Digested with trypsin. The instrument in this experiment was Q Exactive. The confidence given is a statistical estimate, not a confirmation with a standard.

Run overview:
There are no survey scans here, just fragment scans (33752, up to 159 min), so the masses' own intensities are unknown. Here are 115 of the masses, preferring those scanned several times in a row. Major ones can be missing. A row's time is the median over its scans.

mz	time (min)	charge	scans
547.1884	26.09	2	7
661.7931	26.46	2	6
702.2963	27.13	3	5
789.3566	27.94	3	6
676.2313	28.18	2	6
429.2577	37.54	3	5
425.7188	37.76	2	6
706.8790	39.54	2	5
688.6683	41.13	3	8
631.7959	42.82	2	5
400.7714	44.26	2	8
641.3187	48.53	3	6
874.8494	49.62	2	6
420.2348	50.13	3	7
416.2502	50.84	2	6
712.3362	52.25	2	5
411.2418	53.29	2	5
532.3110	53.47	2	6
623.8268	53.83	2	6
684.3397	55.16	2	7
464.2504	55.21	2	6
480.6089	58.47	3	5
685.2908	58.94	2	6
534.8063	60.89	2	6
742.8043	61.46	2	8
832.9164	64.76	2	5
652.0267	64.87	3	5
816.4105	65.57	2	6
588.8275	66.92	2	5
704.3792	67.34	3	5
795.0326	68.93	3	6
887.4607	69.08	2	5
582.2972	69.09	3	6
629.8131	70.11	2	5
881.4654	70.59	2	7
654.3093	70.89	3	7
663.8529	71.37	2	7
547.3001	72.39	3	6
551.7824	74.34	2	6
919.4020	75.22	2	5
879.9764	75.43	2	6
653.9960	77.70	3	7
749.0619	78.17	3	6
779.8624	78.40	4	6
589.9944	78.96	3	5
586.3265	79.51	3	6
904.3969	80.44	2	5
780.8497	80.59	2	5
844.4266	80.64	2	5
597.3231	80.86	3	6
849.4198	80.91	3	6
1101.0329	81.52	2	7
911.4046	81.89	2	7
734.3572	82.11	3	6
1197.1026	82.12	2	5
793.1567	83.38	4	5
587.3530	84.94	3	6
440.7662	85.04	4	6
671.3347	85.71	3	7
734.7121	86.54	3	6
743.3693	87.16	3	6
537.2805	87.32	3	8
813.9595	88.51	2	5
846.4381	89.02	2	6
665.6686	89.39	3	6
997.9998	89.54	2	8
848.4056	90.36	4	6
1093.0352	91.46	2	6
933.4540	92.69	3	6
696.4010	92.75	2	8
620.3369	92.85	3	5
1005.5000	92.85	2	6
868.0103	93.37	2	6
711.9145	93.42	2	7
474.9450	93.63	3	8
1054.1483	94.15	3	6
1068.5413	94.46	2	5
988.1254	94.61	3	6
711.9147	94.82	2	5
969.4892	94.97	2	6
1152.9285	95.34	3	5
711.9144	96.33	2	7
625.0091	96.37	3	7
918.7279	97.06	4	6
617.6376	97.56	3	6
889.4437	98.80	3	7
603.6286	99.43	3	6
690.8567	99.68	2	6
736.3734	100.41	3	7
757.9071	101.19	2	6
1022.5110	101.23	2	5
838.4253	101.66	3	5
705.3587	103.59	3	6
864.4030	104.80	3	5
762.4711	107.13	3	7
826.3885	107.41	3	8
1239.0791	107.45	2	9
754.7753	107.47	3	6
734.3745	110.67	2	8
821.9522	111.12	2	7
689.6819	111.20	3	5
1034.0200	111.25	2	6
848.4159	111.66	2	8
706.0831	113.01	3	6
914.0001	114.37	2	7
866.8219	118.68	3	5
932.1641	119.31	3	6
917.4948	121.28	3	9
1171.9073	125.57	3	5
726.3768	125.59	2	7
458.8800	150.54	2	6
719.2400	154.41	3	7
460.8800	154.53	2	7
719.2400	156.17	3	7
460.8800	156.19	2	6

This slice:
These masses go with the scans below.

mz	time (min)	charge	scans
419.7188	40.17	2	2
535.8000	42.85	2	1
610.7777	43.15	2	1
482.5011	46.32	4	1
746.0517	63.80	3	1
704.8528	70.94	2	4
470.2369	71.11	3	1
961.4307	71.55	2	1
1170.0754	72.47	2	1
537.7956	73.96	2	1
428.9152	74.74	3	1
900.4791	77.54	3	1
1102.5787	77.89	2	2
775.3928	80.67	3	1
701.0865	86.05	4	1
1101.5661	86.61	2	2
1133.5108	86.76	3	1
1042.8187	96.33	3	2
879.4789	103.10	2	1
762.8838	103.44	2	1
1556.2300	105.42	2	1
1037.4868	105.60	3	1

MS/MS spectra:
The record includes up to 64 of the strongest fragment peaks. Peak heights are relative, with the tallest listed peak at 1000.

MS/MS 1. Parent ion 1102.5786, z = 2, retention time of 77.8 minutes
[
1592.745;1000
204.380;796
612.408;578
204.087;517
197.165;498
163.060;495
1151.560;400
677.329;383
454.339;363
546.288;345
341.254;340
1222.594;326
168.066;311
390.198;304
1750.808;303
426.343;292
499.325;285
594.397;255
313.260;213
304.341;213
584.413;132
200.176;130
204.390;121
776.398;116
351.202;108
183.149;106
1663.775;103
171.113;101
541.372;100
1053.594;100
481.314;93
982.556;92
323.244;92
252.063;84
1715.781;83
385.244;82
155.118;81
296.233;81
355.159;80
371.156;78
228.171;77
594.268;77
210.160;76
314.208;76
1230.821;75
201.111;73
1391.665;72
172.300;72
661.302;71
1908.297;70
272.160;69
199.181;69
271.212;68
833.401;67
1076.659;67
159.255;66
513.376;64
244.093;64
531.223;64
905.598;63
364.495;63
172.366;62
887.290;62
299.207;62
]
Labelled peaks:
mz,ion
390.198,y(3) +NEK
546.288,y(5) +GV
677.329,y(6) +M
776.398,y(7) +V
1151.560,y(10) +PMF
1222.594,y(11) +A
1592.745,y(15)
1663.775,y(16) +A
1750.808,y(17) +S
228.171,b(2) +KV
341.254,b(3) +I
454.339,b(4) +I
541.372,b(5) +S
612.408,b(6) +A
982.556,b(10)
1053.594,b(11) +A
210.160,b(2)-H2O
323.244,b(3)-H2O
594.397,b(6)-H2O
200.176,a(2)
313.260,a(3)
426.343,a(4)
513.376,a(5)
584.413,a(6)
244.093,internal NE
272.160,internal ISA
314.208,internal IIS
355.159,internal ADAP
371.156,internal PSAD
385.244,internal IISA
Plausible peptides:
1) KVIISAPSADAPMFVMGVNEK (prob. 99%)

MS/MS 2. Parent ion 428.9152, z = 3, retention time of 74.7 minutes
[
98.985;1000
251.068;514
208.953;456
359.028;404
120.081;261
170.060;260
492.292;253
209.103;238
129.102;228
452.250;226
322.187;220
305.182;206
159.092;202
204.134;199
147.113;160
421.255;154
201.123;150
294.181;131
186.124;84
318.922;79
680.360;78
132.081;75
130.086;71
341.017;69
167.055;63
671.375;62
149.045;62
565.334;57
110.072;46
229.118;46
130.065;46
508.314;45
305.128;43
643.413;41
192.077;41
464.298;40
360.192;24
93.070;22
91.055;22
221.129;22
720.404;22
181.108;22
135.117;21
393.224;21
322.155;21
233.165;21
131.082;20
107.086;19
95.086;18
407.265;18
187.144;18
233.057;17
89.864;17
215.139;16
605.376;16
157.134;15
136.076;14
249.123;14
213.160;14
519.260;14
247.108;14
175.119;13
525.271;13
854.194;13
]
Labelled peaks:
mz,ion
147.113,y(1) +K
204.134,y(2) +G
305.182,y(3) +T
452.250,y(4) +F
565.334,y(5) +I
680.360,y(6) +D
209.103,b(2) +AH
322.187,b(3) +I
421.255,b(4) +V
492.292,b(5) +A
605.376,b(6) +I
720.404,b(7) +D
129.102,y(1)-H2O
130.086,y(1)-NH3
186.124,y(2)-H2O
181.108,a(2)
464.298,a(5)
110.072,imm H
120.081,imm F
Plausible peptides:
1) AHIVAIDIFTGK (prob. 99%)

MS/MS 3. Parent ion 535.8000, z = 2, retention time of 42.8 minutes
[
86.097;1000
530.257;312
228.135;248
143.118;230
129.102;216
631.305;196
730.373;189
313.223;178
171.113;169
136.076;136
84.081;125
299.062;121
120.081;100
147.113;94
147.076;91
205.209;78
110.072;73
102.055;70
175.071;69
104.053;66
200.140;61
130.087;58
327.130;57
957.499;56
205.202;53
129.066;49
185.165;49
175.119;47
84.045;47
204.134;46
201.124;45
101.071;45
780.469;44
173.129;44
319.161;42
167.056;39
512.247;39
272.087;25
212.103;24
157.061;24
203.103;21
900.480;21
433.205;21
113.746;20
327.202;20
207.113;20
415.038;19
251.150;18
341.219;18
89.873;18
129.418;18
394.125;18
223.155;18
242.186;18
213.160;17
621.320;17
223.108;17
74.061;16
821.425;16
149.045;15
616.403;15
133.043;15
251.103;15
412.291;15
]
Labelled peaks:
mz,ion
147.113,y(1) +K
204.134,y(2) +G
319.161,y(3) +D
433.205,y(4) +N
530.257,y(5) +P
631.305,y(6) +T
730.373,y(7) +V
900.480,y(9) +GI
957.499,y(10) +G
171.113,b(2) +LG
228.135,b(3) +G
341.219,b(4) +I
129.102,y(1)-H2O
130.087,y(1)-NH3
512.247,y(5)-H2O
143.118,a(2)
200.140,a(3)
313.223,a(4)
173.129,internal VT-CO
185.165,internal IV-CO
201.124,internal VT
212.103,internal PN
213.160,internal IV
327.130,internal PND
327.202,internal GGIV
74.061,imm T
84.081,imm K-NH3
86.097,imm L/I
Plausible peptides:
1) LGGIVTPNDGK (prob. 90%)

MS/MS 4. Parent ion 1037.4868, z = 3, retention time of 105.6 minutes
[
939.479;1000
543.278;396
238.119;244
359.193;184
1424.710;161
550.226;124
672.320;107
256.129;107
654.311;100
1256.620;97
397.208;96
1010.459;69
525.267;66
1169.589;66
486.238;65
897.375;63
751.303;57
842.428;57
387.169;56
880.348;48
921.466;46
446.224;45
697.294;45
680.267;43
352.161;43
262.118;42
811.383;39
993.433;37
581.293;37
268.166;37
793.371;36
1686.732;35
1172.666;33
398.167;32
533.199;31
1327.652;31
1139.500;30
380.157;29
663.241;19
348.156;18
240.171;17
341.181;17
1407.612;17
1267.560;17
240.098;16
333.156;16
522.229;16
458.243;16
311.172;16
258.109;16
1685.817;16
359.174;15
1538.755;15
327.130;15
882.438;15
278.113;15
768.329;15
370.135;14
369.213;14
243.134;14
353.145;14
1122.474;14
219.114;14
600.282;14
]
Labelled peaks:
mz,ion
359.193,y(3) +PDK
446.224,y(4) +S
543.278,y(5) +P
672.320,y(6) +E
842.428,y(8) +GI
939.479,y(9) +P
1169.589,y(11) +MV
1256.620,y(12) +S
1327.652,y(13) +A
1424.710,y(14) +P
1538.755,y(15) +N
1685.817,y(16) +F
550.226,b(5)
697.294,b(6) +F
768.329,b(7) +A
897.375,b(8) +E
1010.459,b(9) +I
1139.500,b(10) +E
1267.560,b(11) +Q
1686.732,b(15)
341.181,y(3)-H2O
525.267,y(5)-H2O
654.311,y(6)-H2O
921.466,y(9)-H2O
370.135,b(4)-NH3
533.199,b(5)-NH3
680.267,b(6)-NH3
751.303,b(7)-NH3
880.348,b(8)-NH3
993.433,b(9)-NH3
1122.474,b(10)-NH3
1407.612,b(13)-H2O
522.229,a(5)
219.114,internal FA
238.119,internal PAS-H2O
240.098,internal EQ-H2O
243.134,internal EI
256.129,internal PAS
258.109,internal EQ
262.118,internal FN
268.166,internal PGI
278.113,internal NY
333.156,internal AFN
348.156,internal FAE
359.174,internal FNP
387.169,internal PASM
397.208,internal PGIE
486.238,internal PASMV
581.293,internal PGIEPS
Plausible peptides:
1) NASNYFAEIEQSAFNPASMVPGIEPSPDK (prob. 99%)

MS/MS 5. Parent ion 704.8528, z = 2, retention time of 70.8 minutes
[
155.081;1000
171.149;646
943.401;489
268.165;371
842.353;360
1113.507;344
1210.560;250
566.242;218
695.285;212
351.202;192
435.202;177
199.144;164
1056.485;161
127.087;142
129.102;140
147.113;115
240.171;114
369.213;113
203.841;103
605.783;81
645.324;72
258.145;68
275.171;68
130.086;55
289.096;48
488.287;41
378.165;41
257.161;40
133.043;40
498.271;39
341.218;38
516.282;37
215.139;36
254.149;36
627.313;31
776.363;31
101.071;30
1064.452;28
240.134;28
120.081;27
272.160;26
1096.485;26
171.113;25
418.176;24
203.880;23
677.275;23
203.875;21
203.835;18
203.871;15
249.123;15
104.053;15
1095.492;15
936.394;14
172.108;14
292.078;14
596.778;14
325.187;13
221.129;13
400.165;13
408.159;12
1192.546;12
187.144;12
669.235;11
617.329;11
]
Labelled peaks:
mz,ion
147.113,y(1) +K
275.171,y(2) +Q
435.202,y(3) +C[Carbamidomethyl]
566.242,y(4) +M
695.285,y(5) +E
842.353,y(6) +F
943.401,y(7) +T
1056.485,y(8) +L
1113.507,y(9) +G
1210.560,y(10) +P
605.783,y(10) 2+
199.144,b(2) +VV
129.102,y(1)-H2O
130.086,y(1)-NH3
257.161,y(2)-H2O
258.145,y(2)-NH3
418.176,y(3)-NH3
677.275,y(5)-H2O
1095.492,y(9)-H2O
1096.485,y(9)-NH3
1192.546,y(10)-H2O
596.778,y(10)-H2O 2+
171.149,a(2)
127.087,internal PG-CO
155.081,internal PG
171.113,internal GL
187.144,internal LT-CO
215.139,internal LT
221.129,internal TF-CO
249.123,internal TF
254.149,internal VPG
268.165,internal PGL
272.160,internal GLT
289.096,internal C[Carbamidomethyl]Q
292.078,internal MC[Carbamidomethyl]
369.213,internal PGLT
378.165,internal TFE
408.159,internal FEM
516.282,internal PGLTF
645.324,internal PGLTFE
101.071,imm Q
104.053,imm M
120.081,imm F
133.043,imm C(cam)
Plausible peptides:
1) VVPGLTFEMC[Carbamidomethyl]QK (prob. 99%)

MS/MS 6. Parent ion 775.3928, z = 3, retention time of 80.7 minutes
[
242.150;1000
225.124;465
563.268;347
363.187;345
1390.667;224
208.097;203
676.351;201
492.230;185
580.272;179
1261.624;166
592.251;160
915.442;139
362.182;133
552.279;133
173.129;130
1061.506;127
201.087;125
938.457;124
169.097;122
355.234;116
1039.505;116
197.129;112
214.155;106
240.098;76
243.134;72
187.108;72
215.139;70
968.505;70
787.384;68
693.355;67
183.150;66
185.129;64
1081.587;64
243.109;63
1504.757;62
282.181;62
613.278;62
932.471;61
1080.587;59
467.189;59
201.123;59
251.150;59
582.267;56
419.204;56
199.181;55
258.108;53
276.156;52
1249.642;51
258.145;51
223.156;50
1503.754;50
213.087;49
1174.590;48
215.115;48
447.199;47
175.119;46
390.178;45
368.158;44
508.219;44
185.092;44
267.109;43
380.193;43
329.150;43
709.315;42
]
Labelled peaks:
mz,ion
276.156,y(2) +EK
363.187,y(3) +S
492.230,y(4) +E
563.268,y(5) +A
676.351,y(6) +L
932.471,y(8) +QQ
1061.506,y(9) +E
1174.590,y(10) +L
1261.624,y(11) +S
1390.667,y(12) +E
1503.754,y(13) +I
242.150,b(2) +LQ
355.234,b(3) +L
258.145,y(2)-H2O
787.384,y(7)-NH3
915.442,y(8)-NH3
225.124,b(2)-NH3
214.155,a(2)
173.129,internal SL-CO
185.129,internal LA
201.087,internal AE
201.123,internal SL
215.139,internal IE-CO
223.156,internal HI-CO
240.098,internal EQ-H2O
243.134,internal IE
251.150,internal HI
258.108,internal EQ
267.109,internal EH
362.182,internal EHI-H2O
380.193,internal EHI
467.189,internal AEEH
1504.757,y(13) isotope
Plausible peptides:
1) LQLAEEHIESLEQQLAESEK (prob. 99%)

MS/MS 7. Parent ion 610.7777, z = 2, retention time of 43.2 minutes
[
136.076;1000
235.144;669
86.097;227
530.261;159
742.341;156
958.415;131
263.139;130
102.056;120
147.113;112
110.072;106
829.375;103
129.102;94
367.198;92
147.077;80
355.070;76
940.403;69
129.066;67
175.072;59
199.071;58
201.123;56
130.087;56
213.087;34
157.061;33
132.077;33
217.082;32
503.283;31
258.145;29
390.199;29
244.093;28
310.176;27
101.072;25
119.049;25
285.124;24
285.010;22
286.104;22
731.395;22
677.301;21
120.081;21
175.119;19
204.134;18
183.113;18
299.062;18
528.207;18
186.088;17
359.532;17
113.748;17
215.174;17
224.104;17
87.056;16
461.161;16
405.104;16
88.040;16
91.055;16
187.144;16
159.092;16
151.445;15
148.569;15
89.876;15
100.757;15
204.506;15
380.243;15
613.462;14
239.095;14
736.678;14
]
Labelled peaks:
mz,ion
147.113,y(1) +K
310.176,y(2) +Y
367.198,y(3) +G
530.261,y(4) +Y
742.341,y(6) +PD
829.375,y(7) +S
958.415,y(8) +E
263.139,b(2) +YV
129.102,y(1)-H2O
130.087,y(1)-NH3
940.403,y(8)-H2O
235.144,a(2)
199.071,internal ES-H2O
213.087,internal PD
217.082,internal ES
88.040,imm D
102.056,imm E
136.076,imm Y
Plausible peptides:
1) YVESPDYGYK (prob. 99%)

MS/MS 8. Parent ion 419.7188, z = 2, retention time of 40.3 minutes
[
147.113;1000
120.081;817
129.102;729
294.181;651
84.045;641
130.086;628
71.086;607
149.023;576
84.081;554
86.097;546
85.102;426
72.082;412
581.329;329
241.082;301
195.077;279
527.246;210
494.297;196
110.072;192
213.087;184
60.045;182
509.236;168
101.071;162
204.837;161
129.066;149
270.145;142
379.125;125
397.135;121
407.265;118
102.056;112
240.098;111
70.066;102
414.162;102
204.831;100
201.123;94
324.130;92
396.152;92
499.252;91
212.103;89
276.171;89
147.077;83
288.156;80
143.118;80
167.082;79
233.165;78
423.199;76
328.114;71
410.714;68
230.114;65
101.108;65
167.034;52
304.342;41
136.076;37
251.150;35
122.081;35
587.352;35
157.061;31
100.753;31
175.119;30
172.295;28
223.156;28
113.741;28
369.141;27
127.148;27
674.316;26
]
Labelled peaks:
mz,ion
147.113,y(1) +K
294.181,y(2) +F
407.265,y(3) +L
494.297,y(4) +S
581.329,y(5) +S
129.102,y(1)-H2O
130.086,y(1)-NH3
276.171,y(2)-H2O
240.098,b(2)-H2O
241.082,b(2)-NH3
328.114,b(3)-NH3
414.162,b(4)-H2O
527.246,b(5)-H2O
674.316,b(6)-H2O
101.071,a(1)
230.114,a(2)
410.714,precursor-H2O 2+
201.123,internal SL
270.145,internal SSL-H2O
288.156,internal SSL
60.045,imm S
84.045,imm E-H2O
84.081,imm K-NH3
86.097,imm L/I
101.108,imm K
102.056,imm E
120.081,imm F
Plausible peptides:
1) QESSLFK (prob. 98%)

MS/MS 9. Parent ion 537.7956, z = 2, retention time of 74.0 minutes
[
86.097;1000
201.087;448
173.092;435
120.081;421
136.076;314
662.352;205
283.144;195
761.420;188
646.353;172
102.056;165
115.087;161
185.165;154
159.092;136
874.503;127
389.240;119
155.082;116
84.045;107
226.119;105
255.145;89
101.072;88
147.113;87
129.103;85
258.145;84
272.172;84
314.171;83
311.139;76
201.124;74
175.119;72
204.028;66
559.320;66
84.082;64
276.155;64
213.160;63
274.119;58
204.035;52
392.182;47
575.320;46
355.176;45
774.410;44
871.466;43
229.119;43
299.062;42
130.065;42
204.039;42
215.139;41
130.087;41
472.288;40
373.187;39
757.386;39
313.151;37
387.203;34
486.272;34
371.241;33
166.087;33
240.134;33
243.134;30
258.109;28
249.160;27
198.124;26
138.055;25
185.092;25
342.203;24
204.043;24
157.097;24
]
Labelled peaks:
mz,ion
147.113,y(1) +K
276.155,y(2) +E
389.240,y(3) +L
575.320,y(4) +W
662.352,y(5) +S
761.420,y(6) +V
874.503,y(7) +I
201.087,b(2) +AE
314.171,b(3) +I
129.103,y(1)-H2O
130.087,y(1)-NH3
258.145,y(2)-H2O
173.092,a(2)
185.165,internal IV-CO
213.160,internal IV
215.139,internal EI-CO
243.134,internal EI
274.119,internal SW
342.203,internal EIV
355.176,internal VSW-H2O
373.187,internal VSW
387.203,internal SWL
486.272,internal IVSW
84.045,imm E-H2O
84.082,imm K-NH3
86.097,imm L/I
102.056,imm E
159.092,imm W
Plausible peptides:
1) AEIVSWLEK (prob. 99%)

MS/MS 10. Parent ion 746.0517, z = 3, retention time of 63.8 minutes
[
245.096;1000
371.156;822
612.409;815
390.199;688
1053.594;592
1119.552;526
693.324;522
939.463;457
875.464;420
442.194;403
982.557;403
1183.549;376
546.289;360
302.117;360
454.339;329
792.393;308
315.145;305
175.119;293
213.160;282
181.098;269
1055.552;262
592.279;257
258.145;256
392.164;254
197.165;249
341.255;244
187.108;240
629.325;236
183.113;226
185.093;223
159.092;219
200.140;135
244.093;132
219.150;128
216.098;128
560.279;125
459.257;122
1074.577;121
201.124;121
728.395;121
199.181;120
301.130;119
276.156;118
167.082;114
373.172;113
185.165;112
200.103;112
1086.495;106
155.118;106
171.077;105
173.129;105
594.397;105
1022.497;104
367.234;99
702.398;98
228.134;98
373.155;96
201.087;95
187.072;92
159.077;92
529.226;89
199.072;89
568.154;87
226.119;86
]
Against scan 1, this peptide measures about 31.99 Da heavier. Recurring here: that scan's b(3), b(4), b(6), b(10), b(11), y(3) and y(5). Shifted by that mass: that scan's y(10) to 1183.549.
Labelled peaks:
mz,ion
276.156,y(2) +EK
390.199,y(3) +N
546.289,y(5) +GV
693.324,y(6) +M[Oxidation]
792.393,y(7) +V
939.463,y(8) +F
1086.495,y(9) +M[Oxidation]
1183.549,y(10) +P
592.279,y(10) 2+
341.255,b(3) +KVI
454.339,b(4) +I
612.409,b(6) +SA
982.557,b(10)
1053.594,b(11) +A
258.145,y(2)-H2O
373.172,y(3)-NH3
629.325,y(6)-CH4SO
728.395,y(7)-CH4SO
875.464,y(8)-CH4SO
1022.497,y(9)-CH4SO
1119.552,y(10)-CH4SO
560.279,y(10)-CH4SO 2+
594.397,b(6)-H2O
371.156,internal PSAD
392.164,internal PM[Oxidation]F
442.194,internal PSADA
Plausible peptides:
1) KVIISAPSADAPM[Oxidation]FVM[Oxidation]GVNEK (prob. 99%)

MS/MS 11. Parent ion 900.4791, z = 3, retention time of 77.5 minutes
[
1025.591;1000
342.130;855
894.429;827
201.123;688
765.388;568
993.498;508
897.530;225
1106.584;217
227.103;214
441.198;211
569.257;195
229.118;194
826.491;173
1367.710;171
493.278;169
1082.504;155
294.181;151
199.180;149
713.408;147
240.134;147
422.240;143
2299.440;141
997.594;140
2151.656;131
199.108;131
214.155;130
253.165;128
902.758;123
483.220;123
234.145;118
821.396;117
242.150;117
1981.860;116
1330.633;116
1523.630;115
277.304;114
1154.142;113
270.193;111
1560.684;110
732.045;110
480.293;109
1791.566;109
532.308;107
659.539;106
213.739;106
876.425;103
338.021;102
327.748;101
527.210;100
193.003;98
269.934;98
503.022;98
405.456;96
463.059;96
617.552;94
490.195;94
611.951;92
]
Labelled peaks:
mz,ion
294.181,y(2) +FK
422.240,y(3) +Q
493.278,y(4) +A
765.388,y(7) +GSQ
894.429,y(8) +E
993.498,y(9) +V
1106.584,y(10) +I
270.193,b(2) +LR
713.408,b(6)
826.491,b(7) +I
897.530,b(8) +A
1025.591,b(9) +Q
876.425,y(8)-H2O
253.165,b(2)-NH3
997.594,a(9)
199.108,internal PE-CO
201.123,internal VE-CO
214.155,internal QI-CO
227.103,internal PE
229.118,internal VE
242.150,internal QI
342.130,internal PED
441.198,internal PEDV
569.257,internal PEDVQ
Plausible peptides:
1) LRAPQFIAQPEDVQIVEGSQAQFK (prob. 99%)

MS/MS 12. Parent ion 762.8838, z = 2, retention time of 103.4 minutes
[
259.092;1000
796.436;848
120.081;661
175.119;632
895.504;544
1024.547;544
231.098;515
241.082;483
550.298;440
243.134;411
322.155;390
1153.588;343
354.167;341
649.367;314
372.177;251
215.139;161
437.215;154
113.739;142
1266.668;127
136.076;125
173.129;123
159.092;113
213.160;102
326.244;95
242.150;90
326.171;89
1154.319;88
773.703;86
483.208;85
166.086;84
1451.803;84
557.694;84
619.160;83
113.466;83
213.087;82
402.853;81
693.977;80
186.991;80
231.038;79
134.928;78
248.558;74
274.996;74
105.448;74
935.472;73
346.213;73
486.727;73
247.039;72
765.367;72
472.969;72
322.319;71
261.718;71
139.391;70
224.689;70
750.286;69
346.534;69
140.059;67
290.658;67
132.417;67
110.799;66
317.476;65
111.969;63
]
Labelled peaks:
mz,ion
175.119,y(1) +R
437.215,y(3) +FD
550.298,y(4) +L
649.367,y(5) +V
796.436,y(6) +F
895.504,y(7) +V
1024.547,y(8) +E
1153.588,y(9) +E
1266.668,y(10) +L
259.092,b(2) +EE
372.177,b(3) +L
241.082,b(2)-H2O
354.167,b(3)-H2O
483.208,b(4)-H2O
231.098,a(2)
213.160,internal VL
215.139,internal EL-CO
243.134,internal EL
346.213,internal VFV
120.081,imm F
Plausible peptides:
1) EELEEVFVLFDR (prob. 99%)

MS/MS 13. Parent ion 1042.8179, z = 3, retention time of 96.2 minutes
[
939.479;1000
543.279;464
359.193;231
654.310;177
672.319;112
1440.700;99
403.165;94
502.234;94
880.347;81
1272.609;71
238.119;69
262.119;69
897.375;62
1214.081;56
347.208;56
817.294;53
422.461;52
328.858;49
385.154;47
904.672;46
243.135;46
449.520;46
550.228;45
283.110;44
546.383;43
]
Against scan 4, this peptide measures about 15.99 Da heavier. Shared peaks include scan 4's b(5), b(8), y(3), y(5), y(6) and y(9). Moved by the same mass: scan 4's y(12) to 1272.609, y(14) to 1440.700.
Labelled peaks:
mz,ion
359.193,y(3) +PDK
543.279,y(5) +PS
672.319,y(6) +E
939.479,y(9) +PGI
1272.609,y(12) +SM[Oxidation]V
1440.700,y(14) +PA
550.228,b(5)
897.375,b(8) +FAE
654.310,y(6)-H2O
880.347,b(8)-NH3
243.135,internal EI
262.119,internal FN
403.165,internal PASM[Oxidation]
502.234,internal PASM[Oxidation]V
Plausible peptides:
1) NASNYFAEIEQSAFNPASM[Oxidation]VPGIEPSPDK (prob. 90%)

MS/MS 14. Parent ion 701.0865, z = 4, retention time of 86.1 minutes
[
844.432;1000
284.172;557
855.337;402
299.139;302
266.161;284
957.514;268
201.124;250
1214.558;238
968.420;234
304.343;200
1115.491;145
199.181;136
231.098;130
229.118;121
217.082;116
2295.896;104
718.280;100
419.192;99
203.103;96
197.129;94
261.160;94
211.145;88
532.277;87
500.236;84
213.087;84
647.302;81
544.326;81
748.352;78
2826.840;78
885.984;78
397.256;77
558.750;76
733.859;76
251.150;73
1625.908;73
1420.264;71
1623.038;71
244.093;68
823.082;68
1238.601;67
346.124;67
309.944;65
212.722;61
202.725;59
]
Labelled peaks:
mz,ion
284.172,y(2) +HK
397.256,y(3) +L
544.326,y(4) +F
844.432,y(7) +GNE
957.514,y(8) +I
217.082,b(2) +DT
718.280,b(6)
855.337,b(7) +H
968.420,b(8) +I
1115.491,b(9) +F
1214.558,b(10) +V
266.161,y(2)-H2O
201.124,internal DL-CO
203.103,internal TE-CO
213.087,internal TE-H2O
229.118,internal DL
231.098,internal TE
244.093,internal NE
251.150,internal HI
261.160,internal IF
346.124,internal DTE
419.192,internal FVGD
Plausible peptides:
1) DTSNHYHIFVGDLDTEIGNEFLHK (prob. 90%)

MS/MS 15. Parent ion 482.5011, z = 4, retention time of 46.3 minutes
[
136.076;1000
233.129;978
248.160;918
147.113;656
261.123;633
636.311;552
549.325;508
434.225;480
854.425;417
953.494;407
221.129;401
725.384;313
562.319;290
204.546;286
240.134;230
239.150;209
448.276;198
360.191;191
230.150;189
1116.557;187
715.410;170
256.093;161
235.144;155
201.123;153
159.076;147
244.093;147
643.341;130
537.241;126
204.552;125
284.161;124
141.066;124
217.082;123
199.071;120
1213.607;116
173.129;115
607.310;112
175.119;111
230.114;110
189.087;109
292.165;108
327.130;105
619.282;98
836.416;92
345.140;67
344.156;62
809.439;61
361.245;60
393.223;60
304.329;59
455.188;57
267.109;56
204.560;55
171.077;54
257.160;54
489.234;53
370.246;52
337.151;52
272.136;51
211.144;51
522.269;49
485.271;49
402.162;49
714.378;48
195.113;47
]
Labelled peaks:
mz,ion
147.113,y(1) +K
248.160,y(2) +T
434.225,y(4) +GE
562.319,y(5) +K
725.384,y(6) +Y
854.425,y(7) +E
953.494,y(8) +V
1116.557,y(9) +Y
1213.607,y(10) +P
607.310,y(10) 2+
230.114,b(3) +AGT
345.140,b(4) +D
714.378,b(7) +QKL
230.150,y(2)-H2O
836.416,y(7)-H2O
327.130,b(4)-H2O
455.188,b(5)-H2O
141.066,internal GT-H2O
159.076,internal GT
189.087,internal TD-CO
199.071,internal TD-H2O
211.144,internal LP
217.082,internal TD
233.129,internal PY-CO
244.093,internal DQ
257.160,internal QK
261.123,internal PY
292.165,internal YK
360.191,internal PYV
370.246,internal QKL
402.162,internal GTDQ
485.271,internal DQKL
489.234,internal PYVE
136.076,imm Y
Plausible peptides:
1) AGTDQKLPYVEYKGETK (prob. 99%)
Probably mixed in: VGVHENPYTSLTK/3 at m/z 482.25, with y(3) 361.245, b(4) 393.223, y(4) 448.276, b(5) 522.269, y(5) 549.325, b(6) 636.311, y(7) 809.439

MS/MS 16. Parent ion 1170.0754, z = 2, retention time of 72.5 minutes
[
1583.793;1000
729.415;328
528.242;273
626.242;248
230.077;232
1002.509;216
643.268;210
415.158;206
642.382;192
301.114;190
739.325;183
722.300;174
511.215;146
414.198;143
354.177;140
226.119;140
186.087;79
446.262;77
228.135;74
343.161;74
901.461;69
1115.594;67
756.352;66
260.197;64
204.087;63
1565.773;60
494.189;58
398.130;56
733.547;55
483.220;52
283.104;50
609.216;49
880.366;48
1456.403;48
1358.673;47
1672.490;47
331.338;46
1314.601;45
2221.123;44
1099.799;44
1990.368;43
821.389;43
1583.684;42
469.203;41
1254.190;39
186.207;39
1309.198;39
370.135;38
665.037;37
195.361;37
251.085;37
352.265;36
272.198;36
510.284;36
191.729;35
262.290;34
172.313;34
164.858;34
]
Labelled peaks: no assignments
Plausible peptides: none found

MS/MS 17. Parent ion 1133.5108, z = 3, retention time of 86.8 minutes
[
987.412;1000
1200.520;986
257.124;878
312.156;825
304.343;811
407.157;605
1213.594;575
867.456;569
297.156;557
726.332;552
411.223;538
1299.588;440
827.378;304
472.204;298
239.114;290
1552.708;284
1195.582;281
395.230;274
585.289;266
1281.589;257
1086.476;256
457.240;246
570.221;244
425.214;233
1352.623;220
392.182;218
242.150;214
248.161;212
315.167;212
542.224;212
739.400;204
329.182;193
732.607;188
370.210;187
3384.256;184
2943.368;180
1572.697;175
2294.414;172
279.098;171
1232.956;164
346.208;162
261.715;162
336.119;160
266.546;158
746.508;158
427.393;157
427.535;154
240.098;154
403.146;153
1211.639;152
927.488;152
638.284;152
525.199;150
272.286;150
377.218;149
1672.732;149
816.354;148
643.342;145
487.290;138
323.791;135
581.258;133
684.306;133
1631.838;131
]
Labelled peaks:
mz,ion
248.161,y(2) +TK
395.230,y(3) +F
726.332,y(6) +TDD
827.378,y(7) +T
987.412,y(8) +C[Carbamidomethyl]
1086.476,y(9) +V
1200.520,y(10) +N
1299.588,y(11) +V
407.157,b(4)
570.221,b(5) +Y
1281.589,b(12)
1352.623,b(13) +A
1552.708,b(15) +AE
377.218,y(3)-H2O
542.224,a(5)
297.156,internal TNV-H2O
315.167,internal TNV
336.119,internal GYD
392.182,internal DYL
Plausible peptides:
1) AGYDYLATAAHFAAESSTGTNVNVC[Carbamidomethyl]TTDDFTK (prob. 90%)

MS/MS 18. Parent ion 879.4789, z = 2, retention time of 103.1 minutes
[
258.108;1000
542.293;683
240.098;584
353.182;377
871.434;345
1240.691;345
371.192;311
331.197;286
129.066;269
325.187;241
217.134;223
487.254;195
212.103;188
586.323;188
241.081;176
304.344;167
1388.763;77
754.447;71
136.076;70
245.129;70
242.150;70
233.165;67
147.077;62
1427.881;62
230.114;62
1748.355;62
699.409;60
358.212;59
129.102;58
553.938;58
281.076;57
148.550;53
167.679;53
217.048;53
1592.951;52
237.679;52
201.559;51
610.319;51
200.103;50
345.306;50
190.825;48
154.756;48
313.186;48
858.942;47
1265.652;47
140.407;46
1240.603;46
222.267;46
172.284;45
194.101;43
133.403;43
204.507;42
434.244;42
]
Labelled peaks: no assignments
Plausible peptides: unknown

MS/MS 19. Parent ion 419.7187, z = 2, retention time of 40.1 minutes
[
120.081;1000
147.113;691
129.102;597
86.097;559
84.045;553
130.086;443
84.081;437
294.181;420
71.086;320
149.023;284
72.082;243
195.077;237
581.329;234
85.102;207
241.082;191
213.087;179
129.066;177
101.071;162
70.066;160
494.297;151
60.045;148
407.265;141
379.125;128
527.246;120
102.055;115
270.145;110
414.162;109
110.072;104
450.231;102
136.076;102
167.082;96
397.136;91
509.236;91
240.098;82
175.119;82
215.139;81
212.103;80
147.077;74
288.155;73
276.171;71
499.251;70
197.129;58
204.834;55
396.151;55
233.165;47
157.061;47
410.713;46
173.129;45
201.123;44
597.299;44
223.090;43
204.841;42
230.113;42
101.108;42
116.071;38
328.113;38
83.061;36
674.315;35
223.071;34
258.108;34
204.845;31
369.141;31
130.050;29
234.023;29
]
Same precursor as scan 8 and at about the same time. Recurring here: scan 8's y(1), y(2), y(3), y(4) and y(5).
Labelled peaks:
mz,ion
147.113,y(1) +K
294.181,y(2) +F
407.265,y(3) +L
494.297,y(4) +S
581.329,y(5) +S
258.108,b(2) +QE
129.102,y(1)-H2O
130.086,y(1)-NH3
276.171,y(2)-H2O
240.098,b(2)-H2O
241.082,b(2)-NH3
328.113,b(3)-NH3
414.162,b(4)-H2O
527.246,b(5)-H2O
674.315,b(6)-H2O
101.071,a(1)
230.113,a(2)
410.713,precursor-H2O 2+
173.129,internal SL-CO
201.123,internal SL
270.145,internal SSL-H2O
288.155,internal SSL
60.045,imm S
84.045,imm E-H2O
84.081,imm K-NH3
86.097,imm L/I
101.108,imm K
102.055,imm E
120.081,imm F
Plausible peptides:
1) QESSLFK (prob. 95%)

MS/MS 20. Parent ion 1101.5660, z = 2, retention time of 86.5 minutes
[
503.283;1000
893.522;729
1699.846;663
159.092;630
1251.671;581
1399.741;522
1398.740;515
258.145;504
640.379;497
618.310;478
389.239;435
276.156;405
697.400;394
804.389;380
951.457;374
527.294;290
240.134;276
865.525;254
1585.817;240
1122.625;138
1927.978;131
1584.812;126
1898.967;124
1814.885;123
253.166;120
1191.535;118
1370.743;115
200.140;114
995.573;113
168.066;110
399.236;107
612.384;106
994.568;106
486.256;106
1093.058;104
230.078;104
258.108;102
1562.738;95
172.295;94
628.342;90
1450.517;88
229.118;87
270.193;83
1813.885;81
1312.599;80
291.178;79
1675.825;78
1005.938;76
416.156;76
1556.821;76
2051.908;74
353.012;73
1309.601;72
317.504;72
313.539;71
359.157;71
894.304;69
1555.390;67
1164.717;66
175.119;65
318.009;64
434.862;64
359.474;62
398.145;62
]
Labelled peaks:
mz,ion
276.156,y(2) +EK
389.239,y(3) +L
503.283,y(4) +N
618.310,y(5) +D
804.389,y(6) +W
951.457,y(7) +F
1309.601,y(10) +TQE
1562.738,y(13) +GPV
1675.825,y(14) +L
270.193,b(2) +VR[Methyl]
399.236,b(3) +E
527.294,b(4) +Q
640.379,b(5) +L
697.400,b(6) +G
893.522,b(8) +PV
994.568,b(9) +T
1122.625,b(10) +Q
1251.671,b(11) +E
1398.740,b(12) +F
1584.812,b(13) +W
1699.846,b(14) +D
1813.885,b(15) +N
258.145,y(2)-H2O
486.256,y(4)-NH3
1191.535,y(9)-NH3
253.166,b(2)-NH3
612.384,a(5)
865.525,a(8)
1370.743,a(12)
1556.821,a(13)
1093.058,precursor-NH3 2+
230.078,internal DN
258.108,internal EQ
359.157,internal TQE
416.156,internal WDN
159.092,imm W
995.573,b(9) isotope
1399.741,b(12) isotope
1814.885,b(15) isotope
Plausible peptides:
1) VR[Methyl]EQLGPVTQEFWDNLEK (prob. 85%)

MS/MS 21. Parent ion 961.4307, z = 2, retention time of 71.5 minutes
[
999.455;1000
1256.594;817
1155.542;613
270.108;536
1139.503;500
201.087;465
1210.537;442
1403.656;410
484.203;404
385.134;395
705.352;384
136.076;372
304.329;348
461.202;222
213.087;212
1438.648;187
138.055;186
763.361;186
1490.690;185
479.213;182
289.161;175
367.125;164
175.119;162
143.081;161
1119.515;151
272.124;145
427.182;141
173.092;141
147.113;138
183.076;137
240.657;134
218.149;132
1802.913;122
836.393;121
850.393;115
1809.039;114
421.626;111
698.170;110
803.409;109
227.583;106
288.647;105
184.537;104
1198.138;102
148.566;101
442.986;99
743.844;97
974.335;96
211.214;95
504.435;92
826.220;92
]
Labelled peaks:
mz,ion
147.113,y(1) +K
218.149,y(2) +A
763.361,y(7)
850.393,y(8) +S
1139.503,y(11) +TGM
1210.537,y(12) +A
1438.648,y(14) +DI
270.108,b(3) +DGP
385.134,b(4) +D
484.203,b(5) +V
367.125,b(4)-H2O
427.182,internal PDVD
Plausible peptides:
1) DGPDVDIATGMSGPEFDAK (prob. 98%)

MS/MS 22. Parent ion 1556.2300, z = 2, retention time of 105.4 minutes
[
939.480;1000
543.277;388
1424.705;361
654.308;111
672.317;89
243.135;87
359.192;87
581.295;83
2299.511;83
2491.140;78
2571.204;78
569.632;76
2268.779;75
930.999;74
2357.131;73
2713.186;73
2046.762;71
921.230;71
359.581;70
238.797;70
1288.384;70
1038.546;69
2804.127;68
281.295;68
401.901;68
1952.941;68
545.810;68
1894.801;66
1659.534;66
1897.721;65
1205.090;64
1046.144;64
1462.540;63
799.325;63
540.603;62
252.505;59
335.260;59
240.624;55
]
Labelled peaks:
mz,ion
359.192,y(3) +PDK
543.277,y(5) +PS
672.317,y(6) +E
939.480,y(9) +PGI
1038.546,y(10) +V
1424.705,y(14)
654.308,y(6)-H2O
243.135,internal EI
581.295,internal PGIEPS
Plausible peptides:
1) NASNYFAEIEQSAFNPASMVPGIEPSPDK as its M+1 isotope (prob. 60%)

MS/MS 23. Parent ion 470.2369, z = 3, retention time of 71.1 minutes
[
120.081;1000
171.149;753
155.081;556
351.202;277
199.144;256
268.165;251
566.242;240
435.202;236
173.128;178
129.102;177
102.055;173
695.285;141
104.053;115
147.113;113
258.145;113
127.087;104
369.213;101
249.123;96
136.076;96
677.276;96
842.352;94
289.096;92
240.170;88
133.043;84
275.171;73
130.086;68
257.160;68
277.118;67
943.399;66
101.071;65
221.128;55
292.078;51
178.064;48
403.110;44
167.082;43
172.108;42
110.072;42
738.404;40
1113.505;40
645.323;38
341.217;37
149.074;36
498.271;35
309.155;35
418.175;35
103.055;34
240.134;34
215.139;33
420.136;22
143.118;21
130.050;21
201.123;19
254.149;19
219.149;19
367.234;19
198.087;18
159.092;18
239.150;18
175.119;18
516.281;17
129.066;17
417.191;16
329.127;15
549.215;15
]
Same neutral mass as scan 5, at another charge and at about the same time. Shared peaks include that scan's y(1), y(2), y(3), y(4), y(5), y(6), y(7) and y(9).
Labelled peaks:
mz,ion
147.113,y(1) +K
275.171,y(2) +Q
435.202,y(3) +C[Carbamidomethyl]
566.242,y(4) +M
695.285,y(5) +E
842.352,y(6) +F
943.399,y(7) +T
1113.505,y(9) +GL
199.144,b(2) +VV
129.102,y(1)-H2O
130.086,y(1)-NH3
257.160,y(2)-H2O
258.145,y(2)-NH3
417.191,y(3)-H2O
418.175,y(3)-NH3
549.215,y(4)-NH3
677.276,y(5)-H2O
171.149,a(2)
127.087,internal PG-CO
155.081,internal PG
215.139,internal LT
221.128,internal TF-CO
249.123,internal TF
254.149,internal VPG
268.165,internal PGL
277.118,internal FE
289.096,internal C[Carbamidomethyl]Q
292.078,internal MC[Carbamidomethyl]
367.234,internal VPGL
369.213,internal PGLT
420.136,internal MC[Carbamidomethyl]Q
516.281,internal PGLTF
645.323,internal PGLTFE
101.071,imm Q
102.055,imm E
104.053,imm M
120.081,imm F
133.043,imm C(cam)
Plausible peptides:
1) VVPGLTFEMC[Carbamidomethyl]QK (prob. 99%)

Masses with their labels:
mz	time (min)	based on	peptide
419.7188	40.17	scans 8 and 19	QESSLFK
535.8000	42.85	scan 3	LGGIVTPNDGK
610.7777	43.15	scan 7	YVESPDYGYK
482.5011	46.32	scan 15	AGTDQKLPYVEYKGETK
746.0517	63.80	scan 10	KVIISAPSADAPM[Oxidation]FVM[Oxidation]GVNEK
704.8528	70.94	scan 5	VVPGLTFEMC[Carbamidomethyl]QK
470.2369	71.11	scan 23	VVPGLTFEMC[Carbamidomethyl]QK
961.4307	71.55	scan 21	DGPDVDIATGMSGPEFDAK
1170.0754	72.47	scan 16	unknown
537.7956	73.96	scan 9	AEIVSWLEK
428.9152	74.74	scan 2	AHIVAIDIFTGK
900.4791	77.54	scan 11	LRAPQFIAQPEDVQIVEGSQAQFK
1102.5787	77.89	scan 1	KVIISAPSADAPMFVMGVNEK
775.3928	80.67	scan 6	LQLAEEHIESLEQQLAESEK
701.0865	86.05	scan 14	DTSNHYHIFVGDLDTEIGNEFLHK
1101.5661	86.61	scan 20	VR[Methyl]EQLGPVTQEFWDNLEK
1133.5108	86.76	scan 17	AGYDYLATAAHFAAESSTGTNVNVC[Carbamidomethyl]TTDDFTK
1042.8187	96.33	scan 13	NASNYFAEIEQSAFNPASM[Oxidation]VPGIEPSPDK
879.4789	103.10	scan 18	unknown
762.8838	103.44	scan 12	EELEEVFVLFDR
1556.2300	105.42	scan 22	NASNYFAEIEQSAFNPASMVPGIEPSPDK as its M+1 isotope (uncertain)
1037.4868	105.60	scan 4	NASNYFAEIEQSAFNPASMVPGIEPSPDK